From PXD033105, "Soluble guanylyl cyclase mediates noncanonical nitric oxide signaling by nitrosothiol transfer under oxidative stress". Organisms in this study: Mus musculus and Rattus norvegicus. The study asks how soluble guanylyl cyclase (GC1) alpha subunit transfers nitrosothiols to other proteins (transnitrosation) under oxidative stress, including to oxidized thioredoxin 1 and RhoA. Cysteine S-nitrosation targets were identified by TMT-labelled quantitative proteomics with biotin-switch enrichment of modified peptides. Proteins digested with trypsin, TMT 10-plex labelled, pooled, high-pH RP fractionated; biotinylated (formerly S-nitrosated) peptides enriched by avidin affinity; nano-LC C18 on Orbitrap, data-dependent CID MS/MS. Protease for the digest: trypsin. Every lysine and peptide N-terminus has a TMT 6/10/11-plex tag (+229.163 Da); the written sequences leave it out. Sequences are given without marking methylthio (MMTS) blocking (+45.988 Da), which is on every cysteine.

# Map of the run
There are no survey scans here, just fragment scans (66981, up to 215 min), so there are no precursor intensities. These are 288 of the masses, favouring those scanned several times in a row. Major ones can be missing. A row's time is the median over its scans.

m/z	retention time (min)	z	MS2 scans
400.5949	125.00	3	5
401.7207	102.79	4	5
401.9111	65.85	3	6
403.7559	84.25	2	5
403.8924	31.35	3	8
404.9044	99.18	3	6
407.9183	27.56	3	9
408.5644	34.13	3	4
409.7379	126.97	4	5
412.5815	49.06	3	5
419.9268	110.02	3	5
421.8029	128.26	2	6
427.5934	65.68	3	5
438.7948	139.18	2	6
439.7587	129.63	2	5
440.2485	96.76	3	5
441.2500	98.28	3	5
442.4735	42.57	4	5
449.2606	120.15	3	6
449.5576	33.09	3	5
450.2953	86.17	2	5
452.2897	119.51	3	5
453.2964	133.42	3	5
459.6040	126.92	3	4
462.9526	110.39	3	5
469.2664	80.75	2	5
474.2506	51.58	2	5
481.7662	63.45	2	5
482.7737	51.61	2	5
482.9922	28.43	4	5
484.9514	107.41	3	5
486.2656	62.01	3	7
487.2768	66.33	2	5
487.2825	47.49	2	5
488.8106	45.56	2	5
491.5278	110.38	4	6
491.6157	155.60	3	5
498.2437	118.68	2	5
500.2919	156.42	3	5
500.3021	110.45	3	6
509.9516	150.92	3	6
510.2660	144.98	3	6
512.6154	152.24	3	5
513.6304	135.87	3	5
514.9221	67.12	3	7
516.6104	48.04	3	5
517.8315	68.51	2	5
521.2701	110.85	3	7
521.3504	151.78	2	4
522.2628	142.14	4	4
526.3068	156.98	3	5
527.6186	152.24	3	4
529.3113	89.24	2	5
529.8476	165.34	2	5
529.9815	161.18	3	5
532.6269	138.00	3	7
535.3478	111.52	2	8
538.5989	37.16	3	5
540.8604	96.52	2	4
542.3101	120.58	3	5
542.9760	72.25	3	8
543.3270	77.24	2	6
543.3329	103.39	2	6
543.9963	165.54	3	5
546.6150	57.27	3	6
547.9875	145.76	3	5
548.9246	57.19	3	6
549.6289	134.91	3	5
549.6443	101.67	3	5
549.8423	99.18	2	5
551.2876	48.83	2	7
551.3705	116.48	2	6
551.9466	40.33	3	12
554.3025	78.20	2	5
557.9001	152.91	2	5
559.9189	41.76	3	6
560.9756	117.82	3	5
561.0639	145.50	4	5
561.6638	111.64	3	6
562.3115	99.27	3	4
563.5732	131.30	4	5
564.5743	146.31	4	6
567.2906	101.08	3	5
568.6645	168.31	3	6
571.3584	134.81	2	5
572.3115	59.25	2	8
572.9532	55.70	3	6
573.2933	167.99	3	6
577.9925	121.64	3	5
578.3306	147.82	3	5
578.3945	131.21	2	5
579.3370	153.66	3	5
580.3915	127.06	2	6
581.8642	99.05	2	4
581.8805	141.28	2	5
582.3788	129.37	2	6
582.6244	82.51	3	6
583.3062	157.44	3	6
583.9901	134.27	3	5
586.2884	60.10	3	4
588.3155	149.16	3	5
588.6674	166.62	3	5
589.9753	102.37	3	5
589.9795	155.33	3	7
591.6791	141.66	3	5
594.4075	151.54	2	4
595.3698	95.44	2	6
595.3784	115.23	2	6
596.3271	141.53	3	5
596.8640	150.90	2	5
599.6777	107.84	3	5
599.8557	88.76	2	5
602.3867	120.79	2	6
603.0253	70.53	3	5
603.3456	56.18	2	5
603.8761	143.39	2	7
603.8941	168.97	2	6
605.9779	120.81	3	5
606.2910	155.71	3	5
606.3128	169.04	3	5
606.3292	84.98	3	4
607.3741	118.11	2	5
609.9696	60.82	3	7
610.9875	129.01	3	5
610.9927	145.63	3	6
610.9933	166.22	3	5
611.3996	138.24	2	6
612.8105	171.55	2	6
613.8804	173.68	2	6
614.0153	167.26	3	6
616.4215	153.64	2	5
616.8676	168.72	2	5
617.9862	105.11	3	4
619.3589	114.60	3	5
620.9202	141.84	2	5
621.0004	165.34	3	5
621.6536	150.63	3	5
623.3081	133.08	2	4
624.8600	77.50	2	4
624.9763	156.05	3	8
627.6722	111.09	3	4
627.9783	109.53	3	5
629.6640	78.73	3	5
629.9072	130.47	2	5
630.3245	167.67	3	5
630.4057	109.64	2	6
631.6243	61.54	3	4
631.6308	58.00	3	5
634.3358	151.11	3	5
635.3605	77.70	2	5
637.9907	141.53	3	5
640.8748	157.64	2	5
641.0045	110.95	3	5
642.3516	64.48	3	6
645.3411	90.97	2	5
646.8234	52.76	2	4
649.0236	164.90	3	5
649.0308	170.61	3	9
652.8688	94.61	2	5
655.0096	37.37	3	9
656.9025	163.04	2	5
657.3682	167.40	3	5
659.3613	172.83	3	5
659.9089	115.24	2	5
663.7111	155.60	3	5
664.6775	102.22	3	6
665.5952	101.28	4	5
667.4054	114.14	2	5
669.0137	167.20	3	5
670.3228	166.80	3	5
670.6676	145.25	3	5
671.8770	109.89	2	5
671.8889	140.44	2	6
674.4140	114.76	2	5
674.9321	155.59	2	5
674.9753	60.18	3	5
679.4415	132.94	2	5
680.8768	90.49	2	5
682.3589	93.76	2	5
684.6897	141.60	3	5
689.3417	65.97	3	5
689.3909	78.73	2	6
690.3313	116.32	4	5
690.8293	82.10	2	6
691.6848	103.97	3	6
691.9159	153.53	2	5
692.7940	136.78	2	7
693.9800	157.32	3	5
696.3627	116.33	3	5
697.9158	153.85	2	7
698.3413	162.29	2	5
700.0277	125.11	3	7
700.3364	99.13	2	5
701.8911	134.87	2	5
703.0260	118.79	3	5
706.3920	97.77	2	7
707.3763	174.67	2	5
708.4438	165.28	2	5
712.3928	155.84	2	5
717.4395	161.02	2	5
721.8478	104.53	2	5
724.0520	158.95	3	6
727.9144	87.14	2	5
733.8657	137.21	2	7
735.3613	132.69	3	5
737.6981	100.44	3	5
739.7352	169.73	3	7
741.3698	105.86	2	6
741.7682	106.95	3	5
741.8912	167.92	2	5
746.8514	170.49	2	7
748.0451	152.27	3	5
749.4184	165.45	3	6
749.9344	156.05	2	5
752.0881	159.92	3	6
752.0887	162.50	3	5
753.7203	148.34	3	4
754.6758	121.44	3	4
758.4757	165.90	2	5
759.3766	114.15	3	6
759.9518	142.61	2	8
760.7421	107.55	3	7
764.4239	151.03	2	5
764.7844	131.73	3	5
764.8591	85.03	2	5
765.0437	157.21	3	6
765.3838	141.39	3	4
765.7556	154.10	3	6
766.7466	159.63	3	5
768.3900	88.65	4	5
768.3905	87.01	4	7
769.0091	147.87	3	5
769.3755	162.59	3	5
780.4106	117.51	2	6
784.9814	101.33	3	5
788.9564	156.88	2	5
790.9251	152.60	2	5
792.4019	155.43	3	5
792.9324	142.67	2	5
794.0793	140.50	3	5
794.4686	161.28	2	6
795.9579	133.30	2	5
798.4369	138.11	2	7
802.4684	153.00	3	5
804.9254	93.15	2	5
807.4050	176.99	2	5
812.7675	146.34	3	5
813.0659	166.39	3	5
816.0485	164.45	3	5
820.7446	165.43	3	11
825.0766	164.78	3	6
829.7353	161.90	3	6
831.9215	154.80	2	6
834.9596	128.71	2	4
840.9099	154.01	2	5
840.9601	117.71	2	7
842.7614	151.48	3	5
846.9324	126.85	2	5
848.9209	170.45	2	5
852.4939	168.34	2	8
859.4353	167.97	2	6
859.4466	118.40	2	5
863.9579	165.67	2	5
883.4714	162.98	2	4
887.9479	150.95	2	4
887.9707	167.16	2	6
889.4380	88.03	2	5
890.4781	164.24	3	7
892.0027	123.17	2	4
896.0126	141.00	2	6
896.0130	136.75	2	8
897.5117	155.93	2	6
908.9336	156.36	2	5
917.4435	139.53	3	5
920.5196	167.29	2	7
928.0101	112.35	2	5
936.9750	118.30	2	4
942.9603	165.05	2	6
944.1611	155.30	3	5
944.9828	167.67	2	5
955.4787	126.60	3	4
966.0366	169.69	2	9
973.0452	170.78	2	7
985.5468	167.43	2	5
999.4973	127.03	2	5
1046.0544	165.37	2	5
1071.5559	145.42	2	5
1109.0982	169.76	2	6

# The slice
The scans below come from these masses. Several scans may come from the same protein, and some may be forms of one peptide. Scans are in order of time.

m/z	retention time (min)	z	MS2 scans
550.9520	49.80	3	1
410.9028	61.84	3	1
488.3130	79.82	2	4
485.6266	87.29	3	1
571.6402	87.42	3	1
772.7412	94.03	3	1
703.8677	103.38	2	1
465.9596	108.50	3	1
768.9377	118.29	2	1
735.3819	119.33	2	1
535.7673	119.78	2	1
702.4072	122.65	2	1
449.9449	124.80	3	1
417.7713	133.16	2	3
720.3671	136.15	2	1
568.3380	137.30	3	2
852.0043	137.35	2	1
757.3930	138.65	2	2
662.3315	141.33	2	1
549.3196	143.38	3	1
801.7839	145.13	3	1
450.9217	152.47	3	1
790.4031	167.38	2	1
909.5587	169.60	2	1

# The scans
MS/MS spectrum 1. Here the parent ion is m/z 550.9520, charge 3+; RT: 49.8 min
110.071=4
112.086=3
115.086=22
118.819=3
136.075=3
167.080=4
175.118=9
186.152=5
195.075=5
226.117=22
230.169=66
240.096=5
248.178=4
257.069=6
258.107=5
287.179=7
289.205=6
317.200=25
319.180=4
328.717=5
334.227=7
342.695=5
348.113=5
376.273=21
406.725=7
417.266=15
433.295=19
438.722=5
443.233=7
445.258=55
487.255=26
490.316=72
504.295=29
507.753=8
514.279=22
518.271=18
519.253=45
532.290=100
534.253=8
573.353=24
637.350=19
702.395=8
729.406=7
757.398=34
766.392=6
Best candidate: SQSPQQEM[Oxidation]GGK
Assignment confidence: 99%
Ions assigned:
m/z 226.12: internal PQ
m/z 230.17: tag ion
m/z 240.10: internal QE-H2O
m/z 258.11: internal QE
m/z 287.18: y4-CH4SO^2
m/z 289.21: a1
m/z 317.20: b1
m/z 319.18: y4^2
m/z 376.27: y1
m/z 417.27: a2
m/z 433.30: y2
m/z 438.72: y6-H2O^2
m/z 445.26: b2
m/z 490.32: y3
m/z 504.30: a3
m/z 514.28: b3-H2O
m/z 532.29: b3
m/z 573.35: y4-CH4SO
m/z 637.35: y4
m/z 702.40: y5-CH4SO
m/z 729.41: a5
m/z 757.40: b5
m/z 766.39: y5

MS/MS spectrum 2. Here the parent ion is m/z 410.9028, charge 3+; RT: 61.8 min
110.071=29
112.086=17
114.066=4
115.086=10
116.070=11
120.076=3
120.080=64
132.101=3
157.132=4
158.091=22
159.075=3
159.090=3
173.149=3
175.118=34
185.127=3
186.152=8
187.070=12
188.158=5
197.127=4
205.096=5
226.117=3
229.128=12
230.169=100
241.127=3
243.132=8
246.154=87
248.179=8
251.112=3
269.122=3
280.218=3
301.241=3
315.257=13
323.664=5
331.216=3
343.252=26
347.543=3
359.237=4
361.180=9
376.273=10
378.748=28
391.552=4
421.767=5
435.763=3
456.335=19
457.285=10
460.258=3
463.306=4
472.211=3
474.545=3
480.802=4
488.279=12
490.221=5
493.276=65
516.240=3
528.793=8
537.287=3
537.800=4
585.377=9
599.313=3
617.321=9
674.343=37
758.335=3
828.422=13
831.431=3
Best candidate: ILEREDAR
Assignment confidence: 99%
Ions assigned:
m/z 112.09: imm R-NH3
m/z 158.09: y1-NH3
m/z 175.12: y1
m/z 229.13: y2-NH3
m/z 230.17: tag ion
m/z 246.15: y2
m/z 315.26: a1
m/z 323.66: y5^2
m/z 343.25: b1
m/z 361.18: y3
m/z 435.76: b5^2
m/z 456.34: b2
m/z 472.21: y4-H2O
m/z 490.22: y4
m/z 493.28: b6^2
m/z 528.79: b7^2
m/z 585.38: b3
m/z 758.34: y6-NH3

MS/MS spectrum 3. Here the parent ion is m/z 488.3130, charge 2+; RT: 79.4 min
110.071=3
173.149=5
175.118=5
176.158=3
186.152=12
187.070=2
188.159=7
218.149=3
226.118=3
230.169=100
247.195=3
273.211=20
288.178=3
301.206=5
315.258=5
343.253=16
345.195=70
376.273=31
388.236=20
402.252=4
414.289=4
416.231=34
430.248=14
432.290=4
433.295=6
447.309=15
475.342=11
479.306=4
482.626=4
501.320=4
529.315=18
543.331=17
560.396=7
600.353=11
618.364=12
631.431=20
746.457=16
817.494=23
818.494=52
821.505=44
Best candidate: no confident match

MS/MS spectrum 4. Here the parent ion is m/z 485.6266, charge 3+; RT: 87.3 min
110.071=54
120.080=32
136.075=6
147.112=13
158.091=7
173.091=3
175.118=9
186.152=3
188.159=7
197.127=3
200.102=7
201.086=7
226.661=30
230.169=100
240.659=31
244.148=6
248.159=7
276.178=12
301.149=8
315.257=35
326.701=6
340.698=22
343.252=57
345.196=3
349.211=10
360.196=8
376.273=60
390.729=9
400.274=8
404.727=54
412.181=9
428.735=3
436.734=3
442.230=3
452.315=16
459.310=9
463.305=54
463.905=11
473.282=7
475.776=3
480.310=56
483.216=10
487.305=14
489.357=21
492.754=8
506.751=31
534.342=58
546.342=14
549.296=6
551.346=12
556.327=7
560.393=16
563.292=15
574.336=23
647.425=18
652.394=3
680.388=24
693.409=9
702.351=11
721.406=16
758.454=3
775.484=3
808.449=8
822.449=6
Best candidate: LHAEQLASK
Assignment confidence: 99%
Ions assigned:
m/z 110.07: imm H
m/z 173.09: internal AE-CO
m/z 201.09: internal AE
m/z 230.17: tag ion
m/z 240.66: b2^2
m/z 276.18: b3^2
m/z 315.26: a1
m/z 340.70: b4^2
m/z 343.25: b1
m/z 376.27: y1
m/z 404.73: b5^2
m/z 442.23: internal AEQL
m/z 452.32: a2
m/z 463.31: y2
m/z 480.31: b2
m/z 534.34: y3
m/z 551.35: b3
m/z 647.43: y4
m/z 652.39: a4
m/z 680.39: b4
m/z 758.45: y5-NH3
m/z 775.48: y5
m/z 808.45: b5

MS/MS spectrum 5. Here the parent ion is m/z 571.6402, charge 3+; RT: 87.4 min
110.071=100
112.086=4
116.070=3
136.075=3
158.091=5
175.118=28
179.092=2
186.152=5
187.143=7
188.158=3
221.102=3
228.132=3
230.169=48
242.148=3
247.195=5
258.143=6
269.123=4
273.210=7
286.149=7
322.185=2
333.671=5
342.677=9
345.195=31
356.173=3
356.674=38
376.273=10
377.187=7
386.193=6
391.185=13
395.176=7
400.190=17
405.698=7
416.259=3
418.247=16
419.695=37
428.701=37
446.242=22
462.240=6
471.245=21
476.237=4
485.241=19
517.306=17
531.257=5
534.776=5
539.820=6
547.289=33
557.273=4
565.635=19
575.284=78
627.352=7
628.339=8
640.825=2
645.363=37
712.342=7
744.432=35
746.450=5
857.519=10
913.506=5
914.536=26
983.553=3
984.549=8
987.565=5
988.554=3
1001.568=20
Best candidate: DTEHSGLVQTLQR
Assignment confidence: 99%
Ions assigned:
m/z 110.07: imm H
m/z 112.09: imm R-NH3
m/z 158.09: y1-NH3
m/z 175.12: y1
m/z 228.13: internal VQ
m/z 230.17: tag ion
m/z 242.15: internal LQ
m/z 258.14: internal SGL
m/z 286.15: y2-NH3
m/z 345.20: b1
m/z 356.67: b4^2
m/z 391.19: b5-H2O^2
m/z 400.19: b5^2
m/z 416.26: y3
m/z 418.25: a2
m/z 419.70: b6-H2O^2
m/z 428.70: b6^2
m/z 446.24: b2
m/z 476.24: b7-H2O^2
m/z 485.24: b7^2
m/z 517.31: y4
m/z 534.78: b8^2
m/z 547.29: a3
m/z 557.27: b3-H2O
m/z 565.64: precursor-H2O^3
m/z 575.28: b3
m/z 627.35: y5-H2O
m/z 628.34: y5-NH3
m/z 645.36: y5
m/z 712.34: b4
m/z 744.43: y6
m/z 857.52: y7
m/z 914.54: y8
m/z 983.55: y9-H2O
m/z 984.55: y9-NH3
m/z 1001.57: y9

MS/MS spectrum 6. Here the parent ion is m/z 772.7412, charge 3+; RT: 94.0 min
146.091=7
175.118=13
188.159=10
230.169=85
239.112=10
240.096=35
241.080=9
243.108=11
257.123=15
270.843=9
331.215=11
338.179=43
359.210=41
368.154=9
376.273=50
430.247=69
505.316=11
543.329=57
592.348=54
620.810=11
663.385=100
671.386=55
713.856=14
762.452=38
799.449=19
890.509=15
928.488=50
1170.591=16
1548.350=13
Best candidate: EALQQEGGQQQQVASEK
Assignment confidence: 99%
Ions assigned:
m/z 230.17: tag ion
m/z 243.11: internal GGQ
m/z 257.12: internal QQ
m/z 331.22: a1
m/z 359.21: b1
m/z 376.27: y1
m/z 430.25: b2
m/z 505.32: y2
m/z 543.33: b3
m/z 592.35: y3
m/z 663.39: y4
m/z 671.39: b4
m/z 762.45: y5
m/z 799.45: b5
m/z 890.51: y6
m/z 928.49: b6
m/z 1170.59: b9

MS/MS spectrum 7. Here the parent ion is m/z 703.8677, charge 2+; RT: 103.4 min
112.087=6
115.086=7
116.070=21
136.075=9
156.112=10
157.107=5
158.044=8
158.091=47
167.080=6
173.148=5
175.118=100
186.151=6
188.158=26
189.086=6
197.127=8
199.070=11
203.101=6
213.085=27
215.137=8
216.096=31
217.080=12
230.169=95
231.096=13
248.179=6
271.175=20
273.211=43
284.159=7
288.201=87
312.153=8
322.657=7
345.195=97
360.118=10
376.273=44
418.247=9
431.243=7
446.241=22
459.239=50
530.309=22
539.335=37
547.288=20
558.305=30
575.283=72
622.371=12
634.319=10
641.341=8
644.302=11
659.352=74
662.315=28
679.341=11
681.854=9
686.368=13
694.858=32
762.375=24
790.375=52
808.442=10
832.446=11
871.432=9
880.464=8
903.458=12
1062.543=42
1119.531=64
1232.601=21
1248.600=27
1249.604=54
Best candidate: DTESQLSELR
Assignment confidence: 99%
Ions assigned:
m/z 112.09: imm R-NH3
m/z 157.11: y1-H2O
m/z 158.09: y1-NH3
m/z 175.12: y1
m/z 189.09: internal ES-CO
m/z 199.07: internal ES-H2O
m/z 203.10: internal TE-CO
m/z 213.09: internal TE-H2O
m/z 216.10: internal SQ
m/z 217.08: internal ES
m/z 230.17: tag ion
m/z 231.10: internal TE
m/z 271.18: y2-NH3
m/z 288.20: y2
m/z 345.20: b1
m/z 418.25: a2
m/z 446.24: b2
m/z 547.29: a3
m/z 575.28: b3
m/z 634.32: a4
m/z 644.30: b4-H2O
m/z 662.32: b4
m/z 694.86: precursor-H2O^2
m/z 762.38: a5
m/z 790.38: b5
m/z 832.45: y7
m/z 903.46: b6
m/z 1062.54: y9
m/z 1119.53: b8

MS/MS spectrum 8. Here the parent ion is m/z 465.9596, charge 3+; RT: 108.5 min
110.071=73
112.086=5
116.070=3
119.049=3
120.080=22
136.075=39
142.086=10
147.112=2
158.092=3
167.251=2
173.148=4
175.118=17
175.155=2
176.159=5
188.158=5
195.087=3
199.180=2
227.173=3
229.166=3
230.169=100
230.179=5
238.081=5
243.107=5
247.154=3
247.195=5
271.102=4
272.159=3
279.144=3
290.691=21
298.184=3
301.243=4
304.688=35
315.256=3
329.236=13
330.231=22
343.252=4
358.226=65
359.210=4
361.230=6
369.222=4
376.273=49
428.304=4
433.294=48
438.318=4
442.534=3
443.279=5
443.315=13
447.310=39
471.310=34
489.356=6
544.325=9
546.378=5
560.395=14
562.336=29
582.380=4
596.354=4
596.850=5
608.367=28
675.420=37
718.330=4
Best candidate: QIHILEGK
Assignment confidence: 99%
Ions assigned:
m/z 110.07: imm H
m/z 199.18: internal IL-CO
m/z 227.17: internal IL
m/z 230.17: tag ion
m/z 304.69: b3^2
m/z 330.23: a1
m/z 358.23: b1
m/z 361.23: b4^2
m/z 376.27: y1
m/z 433.29: y2
m/z 443.32: a2
m/z 471.31: b2
m/z 544.33: y3-H2O
m/z 562.34: y3
m/z 608.37: b3
m/z 675.42: y4

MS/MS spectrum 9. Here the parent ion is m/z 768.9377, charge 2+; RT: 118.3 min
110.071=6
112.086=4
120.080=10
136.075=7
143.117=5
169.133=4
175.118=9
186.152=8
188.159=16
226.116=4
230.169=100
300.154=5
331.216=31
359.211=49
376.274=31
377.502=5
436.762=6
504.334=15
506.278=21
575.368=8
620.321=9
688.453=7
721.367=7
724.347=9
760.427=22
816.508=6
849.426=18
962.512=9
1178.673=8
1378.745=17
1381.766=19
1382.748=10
Best candidate: EFNTQLAQK
Assignment confidence: 99%
Ions assigned:
m/z 120.08: imm F
m/z 230.17: tag ion
m/z 331.22: a1
m/z 359.21: b1
m/z 376.27: y1
m/z 504.33: y2
m/z 506.28: b2
m/z 575.37: y3
m/z 620.32: b3
m/z 688.45: y4
m/z 721.37: b4
m/z 760.43: precursor-NH3^2
m/z 816.51: y5
m/z 849.43: b5
m/z 962.51: b6
m/z 1178.67: y8

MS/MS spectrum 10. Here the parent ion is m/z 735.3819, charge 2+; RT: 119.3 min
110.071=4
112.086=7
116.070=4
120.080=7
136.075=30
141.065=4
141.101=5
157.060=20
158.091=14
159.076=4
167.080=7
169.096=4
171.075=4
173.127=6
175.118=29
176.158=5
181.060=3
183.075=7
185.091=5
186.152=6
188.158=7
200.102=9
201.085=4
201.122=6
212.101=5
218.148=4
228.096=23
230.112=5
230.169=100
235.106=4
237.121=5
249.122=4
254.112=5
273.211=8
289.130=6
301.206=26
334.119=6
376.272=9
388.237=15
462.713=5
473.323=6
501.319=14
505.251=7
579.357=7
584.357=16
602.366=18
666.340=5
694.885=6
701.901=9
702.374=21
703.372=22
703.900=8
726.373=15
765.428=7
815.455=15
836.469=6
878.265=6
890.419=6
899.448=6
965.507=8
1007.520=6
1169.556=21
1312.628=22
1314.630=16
Best candidate: ASLTYAEAQMR
Assignment confidence: 99%
Ions assigned:
m/z 112.09: imm R-NH3
m/z 136.08: imm Y
m/z 158.09: y1-NH3
m/z 175.12: y1
m/z 230.17: tag ion
m/z 273.21: a1
m/z 289.13: y2-NH3
m/z 301.21: b1
m/z 388.24: b2
m/z 473.32: a3
m/z 501.32: b3
m/z 505.25: y4
m/z 584.36: b4-H2O
m/z 602.37: b4
m/z 726.37: precursor-H2O^2
m/z 765.43: b5
m/z 836.47: b6
m/z 965.51: b7
m/z 1169.56: y10

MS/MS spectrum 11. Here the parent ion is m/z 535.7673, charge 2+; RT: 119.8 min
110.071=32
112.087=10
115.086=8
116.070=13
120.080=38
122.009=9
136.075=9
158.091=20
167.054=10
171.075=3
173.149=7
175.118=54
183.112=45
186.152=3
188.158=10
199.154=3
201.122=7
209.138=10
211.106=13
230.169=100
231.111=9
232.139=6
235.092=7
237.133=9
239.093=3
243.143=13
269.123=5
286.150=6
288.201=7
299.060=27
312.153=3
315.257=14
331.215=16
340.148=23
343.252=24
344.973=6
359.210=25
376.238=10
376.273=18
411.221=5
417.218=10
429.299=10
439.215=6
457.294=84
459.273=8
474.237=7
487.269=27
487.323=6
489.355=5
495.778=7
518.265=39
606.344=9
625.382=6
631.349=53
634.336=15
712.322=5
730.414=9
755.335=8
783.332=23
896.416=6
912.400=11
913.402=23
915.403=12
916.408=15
Best candidate: no reliable match

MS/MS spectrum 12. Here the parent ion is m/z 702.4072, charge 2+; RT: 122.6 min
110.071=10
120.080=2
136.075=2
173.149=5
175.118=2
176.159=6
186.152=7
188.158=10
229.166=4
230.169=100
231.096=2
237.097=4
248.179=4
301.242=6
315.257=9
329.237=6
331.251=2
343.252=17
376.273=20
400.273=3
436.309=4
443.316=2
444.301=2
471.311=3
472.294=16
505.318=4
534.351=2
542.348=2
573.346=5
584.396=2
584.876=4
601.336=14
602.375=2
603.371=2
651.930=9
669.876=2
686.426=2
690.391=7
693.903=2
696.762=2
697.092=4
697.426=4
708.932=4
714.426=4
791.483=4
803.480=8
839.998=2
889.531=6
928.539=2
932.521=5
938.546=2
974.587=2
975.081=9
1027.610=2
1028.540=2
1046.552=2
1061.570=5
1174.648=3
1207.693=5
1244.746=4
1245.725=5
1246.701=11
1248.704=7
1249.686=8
Best candidate: LEELGQEK
Assignment confidence: 99%
Ions assigned:
m/z 230.17: tag ion
m/z 315.26: a1
m/z 343.25: b1
m/z 376.27: y1
m/z 444.30: a2
m/z 472.29: b2
m/z 505.32: y2
m/z 573.35: a3
m/z 601.34: b3
m/z 686.43: a4
m/z 690.39: y4
m/z 693.90: precursor-NH3^2
m/z 714.43: b4
m/z 803.48: y5
m/z 932.52: y6
m/z 1028.54: b7
m/z 1061.57: y7

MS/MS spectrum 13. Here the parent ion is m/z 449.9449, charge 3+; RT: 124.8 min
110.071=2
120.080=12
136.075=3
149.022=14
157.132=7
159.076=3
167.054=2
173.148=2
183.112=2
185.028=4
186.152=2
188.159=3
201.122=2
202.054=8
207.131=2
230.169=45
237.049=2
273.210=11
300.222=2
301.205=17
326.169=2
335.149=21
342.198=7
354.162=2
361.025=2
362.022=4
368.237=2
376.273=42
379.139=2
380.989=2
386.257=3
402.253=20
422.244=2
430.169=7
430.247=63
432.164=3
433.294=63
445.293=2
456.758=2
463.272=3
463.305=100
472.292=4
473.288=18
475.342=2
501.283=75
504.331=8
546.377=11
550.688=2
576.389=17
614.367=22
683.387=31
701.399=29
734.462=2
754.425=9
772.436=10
Best candidate: AEAISALSK
Assignment confidence: 99%
Ions assigned:
m/z 159.08: internal SA
m/z 183.11: internal IS-H2O
m/z 201.12: internal IS
m/z 230.17: tag ion
m/z 273.21: a1
m/z 301.21: b1
m/z 376.27: y1
m/z 402.25: a2
m/z 430.25: b2
m/z 445.29: y2-H2O
m/z 463.31: y2
m/z 473.29: a3
m/z 501.28: b3
m/z 576.39: y3
m/z 614.37: b4
m/z 683.39: b5-H2O
m/z 701.40: b5
m/z 734.46: y5
m/z 754.43: b6-H2O
m/z 772.44: b6

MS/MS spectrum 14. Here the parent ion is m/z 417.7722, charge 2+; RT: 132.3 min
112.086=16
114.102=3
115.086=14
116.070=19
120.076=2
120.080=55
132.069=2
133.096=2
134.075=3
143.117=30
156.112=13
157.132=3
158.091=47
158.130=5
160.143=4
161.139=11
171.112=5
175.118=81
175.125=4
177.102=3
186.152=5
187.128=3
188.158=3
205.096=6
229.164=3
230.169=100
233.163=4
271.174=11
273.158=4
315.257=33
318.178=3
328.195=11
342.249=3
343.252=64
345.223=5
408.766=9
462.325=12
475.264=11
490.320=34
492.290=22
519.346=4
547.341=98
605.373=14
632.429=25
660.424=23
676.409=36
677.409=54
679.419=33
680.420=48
Best candidate: no confident match

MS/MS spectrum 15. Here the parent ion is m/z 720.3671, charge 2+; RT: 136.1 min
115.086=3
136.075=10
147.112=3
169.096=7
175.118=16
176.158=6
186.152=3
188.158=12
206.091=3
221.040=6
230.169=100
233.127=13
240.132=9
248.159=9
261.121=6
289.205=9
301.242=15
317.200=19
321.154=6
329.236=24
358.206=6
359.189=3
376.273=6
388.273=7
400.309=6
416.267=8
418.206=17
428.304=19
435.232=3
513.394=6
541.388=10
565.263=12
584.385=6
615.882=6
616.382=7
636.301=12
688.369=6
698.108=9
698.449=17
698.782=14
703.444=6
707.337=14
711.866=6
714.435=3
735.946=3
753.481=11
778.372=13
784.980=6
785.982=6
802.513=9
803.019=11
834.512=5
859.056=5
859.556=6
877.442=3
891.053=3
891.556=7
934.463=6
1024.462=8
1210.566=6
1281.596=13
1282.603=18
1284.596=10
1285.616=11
Best candidate: SVCAAAVGAPYR
Assignment confidence: 99%
Ions assigned:
m/z 136.08: imm Y
m/z 175.12: y1
m/z 230.17: tag ion
m/z 289.21: a1
m/z 317.20: b1
m/z 321.15: y2-NH3
m/z 388.27: a2
m/z 416.27: b2
m/z 418.21: y3-NH3
m/z 435.23: y3
m/z 565.26: b3
m/z 636.30: b4
m/z 707.34: b5
m/z 778.37: b6
m/z 877.44: b7
m/z 934.46: b8
m/z 1024.46: y10

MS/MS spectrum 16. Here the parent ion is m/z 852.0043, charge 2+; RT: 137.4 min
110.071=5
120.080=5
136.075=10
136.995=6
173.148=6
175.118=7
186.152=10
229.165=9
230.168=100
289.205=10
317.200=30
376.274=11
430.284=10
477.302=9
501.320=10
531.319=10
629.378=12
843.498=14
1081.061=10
Best candidate: SLAQLQESQLK
Assignment confidence: 99%
Ions assigned:
m/z 230.17: tag ion
m/z 289.21: a1
m/z 317.20: b1
m/z 376.27: y1
m/z 430.28: b2
m/z 501.32: b3
m/z 629.38: b4

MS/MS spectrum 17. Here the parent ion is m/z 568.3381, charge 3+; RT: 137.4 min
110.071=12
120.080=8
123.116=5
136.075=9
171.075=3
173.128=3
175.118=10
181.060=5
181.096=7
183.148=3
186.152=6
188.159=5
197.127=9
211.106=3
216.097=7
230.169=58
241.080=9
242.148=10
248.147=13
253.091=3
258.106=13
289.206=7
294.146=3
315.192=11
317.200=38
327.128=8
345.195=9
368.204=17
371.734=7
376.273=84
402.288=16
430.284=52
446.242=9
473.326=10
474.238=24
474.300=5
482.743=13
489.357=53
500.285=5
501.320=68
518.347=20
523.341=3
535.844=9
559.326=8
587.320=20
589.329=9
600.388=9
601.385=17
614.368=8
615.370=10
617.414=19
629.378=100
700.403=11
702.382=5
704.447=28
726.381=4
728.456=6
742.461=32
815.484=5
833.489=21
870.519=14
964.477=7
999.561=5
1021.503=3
Same neutral mass as scan 16, in a different charge state and at about the same time. Recurring here: scan 16's b1, b2, b3, b4 and y1.
Best candidate: SLAQLQESQLK
Assignment confidence: 99%
Ions assigned:
m/z 216.10: internal SQ
m/z 230.17: tag ion
m/z 242.15: internal QL
m/z 258.11: internal QE
m/z 289.21: a1
m/z 317.20: b1
m/z 376.27: y1
m/z 402.29: a2
m/z 430.28: b2
m/z 473.33: a3
m/z 489.36: y2
m/z 501.32: b3
m/z 600.39: y3-NH3
m/z 601.39: a4
m/z 617.41: y3
m/z 629.38: b4
m/z 704.45: y4
m/z 742.46: b5
m/z 815.48: y5-H2O
m/z 833.49: y5
m/z 870.52: b6
m/z 999.56: b7

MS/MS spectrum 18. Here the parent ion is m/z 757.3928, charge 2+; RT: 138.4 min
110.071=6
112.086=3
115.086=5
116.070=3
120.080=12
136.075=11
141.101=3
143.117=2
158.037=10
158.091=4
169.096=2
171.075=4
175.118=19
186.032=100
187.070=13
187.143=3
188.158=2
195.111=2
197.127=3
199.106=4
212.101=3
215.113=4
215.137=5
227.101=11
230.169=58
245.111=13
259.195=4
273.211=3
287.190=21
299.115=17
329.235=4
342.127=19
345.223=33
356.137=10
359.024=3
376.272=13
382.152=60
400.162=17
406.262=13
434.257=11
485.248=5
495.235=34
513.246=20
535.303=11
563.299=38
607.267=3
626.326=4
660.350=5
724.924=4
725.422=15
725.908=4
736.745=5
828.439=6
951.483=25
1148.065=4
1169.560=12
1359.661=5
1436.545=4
Best candidate: GFEPPAPEDLGR
Assignment confidence: 99%
Ions assigned:
m/z 112.09: imm R-NH3
m/z 120.08: imm F
m/z 158.09: y1-NH3
m/z 175.12: y1
m/z 215.11: y2-NH3
m/z 230.17: tag ion
m/z 259.20: a1
m/z 287.19: b1
m/z 342.13: internal PED
m/z 345.22: y3
m/z 406.26: a2
m/z 434.26: b2
m/z 535.30: a3
m/z 563.30: b3
m/z 607.27: internal PPAPED
m/z 660.35: b4
m/z 828.44: b6
m/z 951.48: y9
m/z 1169.56: b9

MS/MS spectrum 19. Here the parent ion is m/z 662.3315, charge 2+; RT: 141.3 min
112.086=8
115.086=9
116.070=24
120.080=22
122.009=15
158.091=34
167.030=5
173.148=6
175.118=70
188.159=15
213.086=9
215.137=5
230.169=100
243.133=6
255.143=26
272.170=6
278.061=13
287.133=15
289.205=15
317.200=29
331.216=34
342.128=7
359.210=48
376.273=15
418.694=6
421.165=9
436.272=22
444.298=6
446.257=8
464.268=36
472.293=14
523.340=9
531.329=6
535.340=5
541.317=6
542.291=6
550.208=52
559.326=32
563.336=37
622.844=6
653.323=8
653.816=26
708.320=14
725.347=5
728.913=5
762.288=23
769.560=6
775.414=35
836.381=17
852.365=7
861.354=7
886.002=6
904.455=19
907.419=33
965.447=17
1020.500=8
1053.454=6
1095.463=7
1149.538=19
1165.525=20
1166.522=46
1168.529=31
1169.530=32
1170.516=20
Best candidate: ELSCQALER
Assignment confidence: 99%
Ions assigned:
m/z 112.09: imm R-NH3
m/z 158.09: y1-NH3
m/z 175.12: y1
m/z 230.17: tag ion
m/z 287.13: y2-NH3
m/z 331.22: a1
m/z 359.21: b1
m/z 444.30: a2
m/z 472.29: b2
m/z 531.33: a3
m/z 541.32: b3-H2O
m/z 559.33: b3
m/z 653.32: precursor-H2O^2
m/z 653.82: precursor-NH3^2
m/z 708.32: b4
m/z 836.38: b5
m/z 852.37: y7
m/z 907.42: b6
m/z 965.45: y8
m/z 1020.50: b7
m/z 1149.54: b8
Further peaks fit a co-eluting peptide: SFVPDECPR, charge 2, m/z 662.81; its peaks: y2 272.17, y3 421.17, b2 464.27, y4 550.21, b3 563.34, y6 762.29, b5 775.41, y7 861.35, b6 904.46, b7 1053.45

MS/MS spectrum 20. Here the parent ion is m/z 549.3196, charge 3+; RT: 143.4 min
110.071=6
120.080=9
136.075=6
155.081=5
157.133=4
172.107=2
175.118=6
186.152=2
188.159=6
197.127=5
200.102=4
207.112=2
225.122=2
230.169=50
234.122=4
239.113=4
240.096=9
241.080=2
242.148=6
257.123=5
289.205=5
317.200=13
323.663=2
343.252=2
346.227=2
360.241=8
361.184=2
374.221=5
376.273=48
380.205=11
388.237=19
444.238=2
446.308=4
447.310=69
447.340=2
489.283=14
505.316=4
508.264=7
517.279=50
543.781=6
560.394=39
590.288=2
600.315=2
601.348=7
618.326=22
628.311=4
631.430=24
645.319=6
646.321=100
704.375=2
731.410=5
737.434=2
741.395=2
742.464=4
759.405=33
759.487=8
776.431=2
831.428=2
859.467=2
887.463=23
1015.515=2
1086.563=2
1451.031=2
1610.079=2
Best candidate: SAEELQQALAK
Assignment confidence: 99%
Ions assigned:
m/z 172.11: internal QA-CO
m/z 200.10: internal QA
m/z 230.17: tag ion
m/z 242.15: internal LQ
m/z 257.12: internal QQ
m/z 289.21: a1
m/z 317.20: b1
m/z 360.24: a2
m/z 376.27: y1
m/z 388.24: b2
m/z 447.31: y2
m/z 489.28: a3
m/z 517.28: b3
m/z 560.39: y3
m/z 618.33: a4
m/z 628.31: b4-H2O
m/z 631.43: y4
m/z 646.32: b4
m/z 731.41: a5
m/z 741.40: b5-H2O
m/z 742.46: y5-NH3
m/z 759.41: b5
m/z 759.49: y5
m/z 859.47: a6
m/z 887.46: b6
m/z 1015.52: b7
m/z 1086.56: b8

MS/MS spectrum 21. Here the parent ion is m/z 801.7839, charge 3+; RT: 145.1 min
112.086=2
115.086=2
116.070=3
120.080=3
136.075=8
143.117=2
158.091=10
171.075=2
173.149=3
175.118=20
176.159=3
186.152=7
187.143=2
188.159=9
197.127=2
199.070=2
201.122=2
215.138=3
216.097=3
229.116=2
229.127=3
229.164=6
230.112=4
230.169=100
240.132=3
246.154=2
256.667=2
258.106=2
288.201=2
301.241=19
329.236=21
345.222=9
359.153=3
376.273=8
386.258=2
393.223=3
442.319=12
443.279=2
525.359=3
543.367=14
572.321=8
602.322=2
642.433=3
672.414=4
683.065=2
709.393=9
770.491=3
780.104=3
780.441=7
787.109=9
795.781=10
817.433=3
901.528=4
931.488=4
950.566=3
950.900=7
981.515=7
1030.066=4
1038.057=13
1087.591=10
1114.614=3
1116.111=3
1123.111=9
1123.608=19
Best candidate: VLTVQSEKEEVTQEVAR
Assignment confidence: 99%
Ions assigned:
m/z 112.09: imm R-NH3
m/z 158.09: y1-NH3
m/z 175.12: y1
m/z 229.13: y2-NH3
m/z 230.17: tag ion
m/z 246.15: y2
m/z 301.24: a1
m/z 329.24: b1
m/z 345.22: y3
m/z 359.15: internal TQE
m/z 442.32: b2
m/z 525.36: b3-H2O
m/z 543.37: b3
m/z 602.32: y5
m/z 642.43: b4
m/z 672.41: b8^2
m/z 709.39: y10^2
m/z 770.49: b5
m/z 795.78: precursor-H2O^3
m/z 817.43: y12^2
m/z 931.49: y8
m/z 981.52: y15^2
m/z 1030.07: b14^2
m/z 1038.06: y16^2

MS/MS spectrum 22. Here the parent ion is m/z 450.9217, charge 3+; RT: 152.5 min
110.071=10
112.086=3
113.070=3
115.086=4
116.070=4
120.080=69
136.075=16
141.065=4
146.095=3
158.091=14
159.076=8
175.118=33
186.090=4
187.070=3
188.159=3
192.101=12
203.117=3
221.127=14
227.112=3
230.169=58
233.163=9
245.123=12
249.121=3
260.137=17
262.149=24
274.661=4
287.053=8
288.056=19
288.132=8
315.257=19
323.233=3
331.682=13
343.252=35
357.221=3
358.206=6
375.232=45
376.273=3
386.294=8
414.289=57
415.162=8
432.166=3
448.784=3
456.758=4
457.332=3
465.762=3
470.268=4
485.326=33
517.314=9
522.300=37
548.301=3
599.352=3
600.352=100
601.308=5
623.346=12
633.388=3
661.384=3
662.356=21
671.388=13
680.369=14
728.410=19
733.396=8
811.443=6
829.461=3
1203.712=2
Best candidate: LAADAGTFLSR
Assignment confidence: 99%
Ions assigned:
m/z 112.09: imm R-NH3
m/z 120.08: imm F
m/z 141.07: internal GT-H2O
m/z 158.09: y1-NH3
m/z 159.08: internal GT
m/z 175.12: y1
m/z 187.07: internal AD
m/z 221.13: internal TF-CO
m/z 230.17: tag ion
m/z 245.12: y2-NH3
m/z 249.12: internal TF
m/z 262.15: y2
m/z 315.26: a1
m/z 331.68: y6-H2O^2
m/z 343.25: b1
m/z 357.22: y3-H2O
m/z 358.21: y3-NH3
m/z 375.23: y3
m/z 386.29: a2
m/z 414.29: b2
m/z 457.33: a3
m/z 485.33: b3
m/z 522.30: y4
m/z 600.35: b4
m/z 623.35: y5
m/z 662.36: y6-H2O
m/z 671.39: b5
m/z 680.37: y6
m/z 728.41: b6
m/z 733.40: y7-H2O
m/z 811.44: b7-H2O
m/z 829.46: b7

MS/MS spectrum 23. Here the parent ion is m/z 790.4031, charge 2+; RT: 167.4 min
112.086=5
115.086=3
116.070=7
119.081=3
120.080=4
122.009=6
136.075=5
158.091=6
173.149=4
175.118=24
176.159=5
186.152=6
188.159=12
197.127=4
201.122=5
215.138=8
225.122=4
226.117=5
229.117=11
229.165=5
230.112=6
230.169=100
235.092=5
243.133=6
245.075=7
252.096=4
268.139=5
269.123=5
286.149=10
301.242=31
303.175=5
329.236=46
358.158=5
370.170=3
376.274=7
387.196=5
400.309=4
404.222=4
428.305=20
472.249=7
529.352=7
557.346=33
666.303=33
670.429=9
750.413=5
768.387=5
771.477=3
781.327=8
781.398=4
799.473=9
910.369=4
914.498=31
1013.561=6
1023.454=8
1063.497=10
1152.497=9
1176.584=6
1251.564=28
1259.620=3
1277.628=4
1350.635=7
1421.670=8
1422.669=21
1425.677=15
Best candidate: VVELEDCITQR
Assignment confidence: 99%
Ions assigned:
m/z 112.09: imm R-NH3
m/z 158.09: y1-NH3
m/z 175.12: y1
m/z 197.13: internal IT-H2O
m/z 201.12: internal VE-CO
m/z 215.14: internal IT
m/z 225.12: internal EL-H2O
m/z 229.12: internal VE
m/z 230.11: internal TQ
m/z 230.17: tag ion
m/z 243.13: internal EL
m/z 245.08: internal ED
m/z 286.15: y2-NH3
m/z 301.24: a1
m/z 303.18: y2
m/z 329.24: b1
m/z 358.16: internal LED
m/z 387.20: y3-NH3
m/z 400.31: a2
m/z 404.22: y3
m/z 428.31: b2
m/z 529.35: a3
m/z 557.35: b3
m/z 666.30: y5
m/z 670.43: b4
m/z 771.48: a5
m/z 781.33: y6
m/z 781.40: precursor-H2O^2
m/z 799.47: b5
m/z 910.37: y7
m/z 914.50: b6
m/z 1023.45: y8
m/z 1063.50: b7
m/z 1152.50: y9
m/z 1176.58: b8
m/z 1251.56: y10
m/z 1259.62: b9-H2O
m/z 1277.63: b9

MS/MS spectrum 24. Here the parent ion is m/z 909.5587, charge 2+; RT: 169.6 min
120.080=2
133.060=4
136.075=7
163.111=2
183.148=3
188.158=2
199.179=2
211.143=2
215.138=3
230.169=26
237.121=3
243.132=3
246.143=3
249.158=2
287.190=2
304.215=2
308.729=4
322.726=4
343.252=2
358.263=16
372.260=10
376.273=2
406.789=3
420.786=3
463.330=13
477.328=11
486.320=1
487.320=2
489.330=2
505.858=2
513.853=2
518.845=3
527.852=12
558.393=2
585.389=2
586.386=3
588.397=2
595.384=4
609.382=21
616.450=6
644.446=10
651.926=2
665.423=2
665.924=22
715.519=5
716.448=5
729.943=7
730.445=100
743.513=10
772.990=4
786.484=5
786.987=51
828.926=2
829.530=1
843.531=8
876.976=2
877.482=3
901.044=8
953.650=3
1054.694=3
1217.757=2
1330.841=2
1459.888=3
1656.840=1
Best candidate: GKVPITYLELLN
Assignment confidence: 99%
Ions assigned:
m/z 133.06: y1
m/z 136.08: imm Y
m/z 183.15: internal PI-CO
m/z 211.14: internal PI
m/z 215.14: internal IT
m/z 230.17: tag ion
m/z 243.13: internal LE
m/z 246.14: y2
m/z 287.19: b1
m/z 518.85: b6-H2O^2
m/z 527.85: b6^2
m/z 609.38: b7^2
m/z 616.45: a2
m/z 644.45: b2
m/z 665.92: b8^2
m/z 715.52: a3
m/z 730.45: b9^2
m/z 743.51: b3
m/z 786.99: b10^2
m/z 843.53: b11^2
m/z 901.04: precursor-NH3^2
m/z 953.65: b5
m/z 1054.69: b6
m/z 1217.76: b7
m/z 1330.84: b8
m/z 1459.89: b9

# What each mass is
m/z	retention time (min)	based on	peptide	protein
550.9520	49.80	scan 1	SQSPQQEM[Oxidation]GGK	Golga4
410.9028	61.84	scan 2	ILEREDAR	Golga4
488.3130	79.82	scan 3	unknown	-
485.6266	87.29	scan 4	LHAEQLASK	Golga4
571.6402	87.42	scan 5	DTEHSGLVQTLQR	Golga4
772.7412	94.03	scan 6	EALQQEGGQQQQVASEK	Golga4
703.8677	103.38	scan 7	DTESQLSELR	Golga4
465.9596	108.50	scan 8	QIHILEGK	Golga4
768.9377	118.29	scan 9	EFNTQLAQK	Golga4
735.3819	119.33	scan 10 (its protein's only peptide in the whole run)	ASLTYAEAQMR	Dis3 (rests on one peptide)
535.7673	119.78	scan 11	unknown	-
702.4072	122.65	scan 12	LEELGQEK	Golga4
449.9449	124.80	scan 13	AEAISALSK	Golga4
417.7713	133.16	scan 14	unknown	-
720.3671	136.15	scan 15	SVCAAAVGAPYR	Golga4
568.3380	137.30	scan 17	SLAQLQESQLK	Golga4
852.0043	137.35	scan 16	SLAQLQESQLK	Golga4
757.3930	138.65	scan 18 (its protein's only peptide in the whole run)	GFEPPAPEDLGR	Polr2m (rests on one peptide)
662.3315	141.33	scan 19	ELSCQALER	Golga4
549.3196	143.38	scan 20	SAEELQQALAK	Golga4
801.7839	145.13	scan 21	VLTVQSEKEEVTQEVAR	Golga4
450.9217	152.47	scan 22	LAADAGTFLSR	Sh3glb1
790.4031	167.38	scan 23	VVELEDCITQR	Golga4
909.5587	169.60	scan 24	GKVPITYLELLN	Sh3glb1

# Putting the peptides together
- Scans 1, 2, 4, 5, 6, 7, 8, 9, 12, 13, 15, 16, 17, 19, 20, 21 and 23: 16 peptides of Golgin subfamily A member 4 (Golga4, Q5U4E6, Rattus norvegicus). These scans cover residues 530-538, 835-845, 925-935, 1121-1137, 1362-1378, 1434-1442, 1561-1571, 1590-1610, 1702-1711, 1720-1727, 1877-1885, 1915-1925, 2032-2040, 2177-2188 and 2243-2250 of its 2259 residues.
- Scans 22 and 24: 2 peptides of Endophilin-B1 (Sh3glb1, Q6AYE2, Rattus norvegicus). These scans cover residues 11-21 and 354-365 of its 365 residues.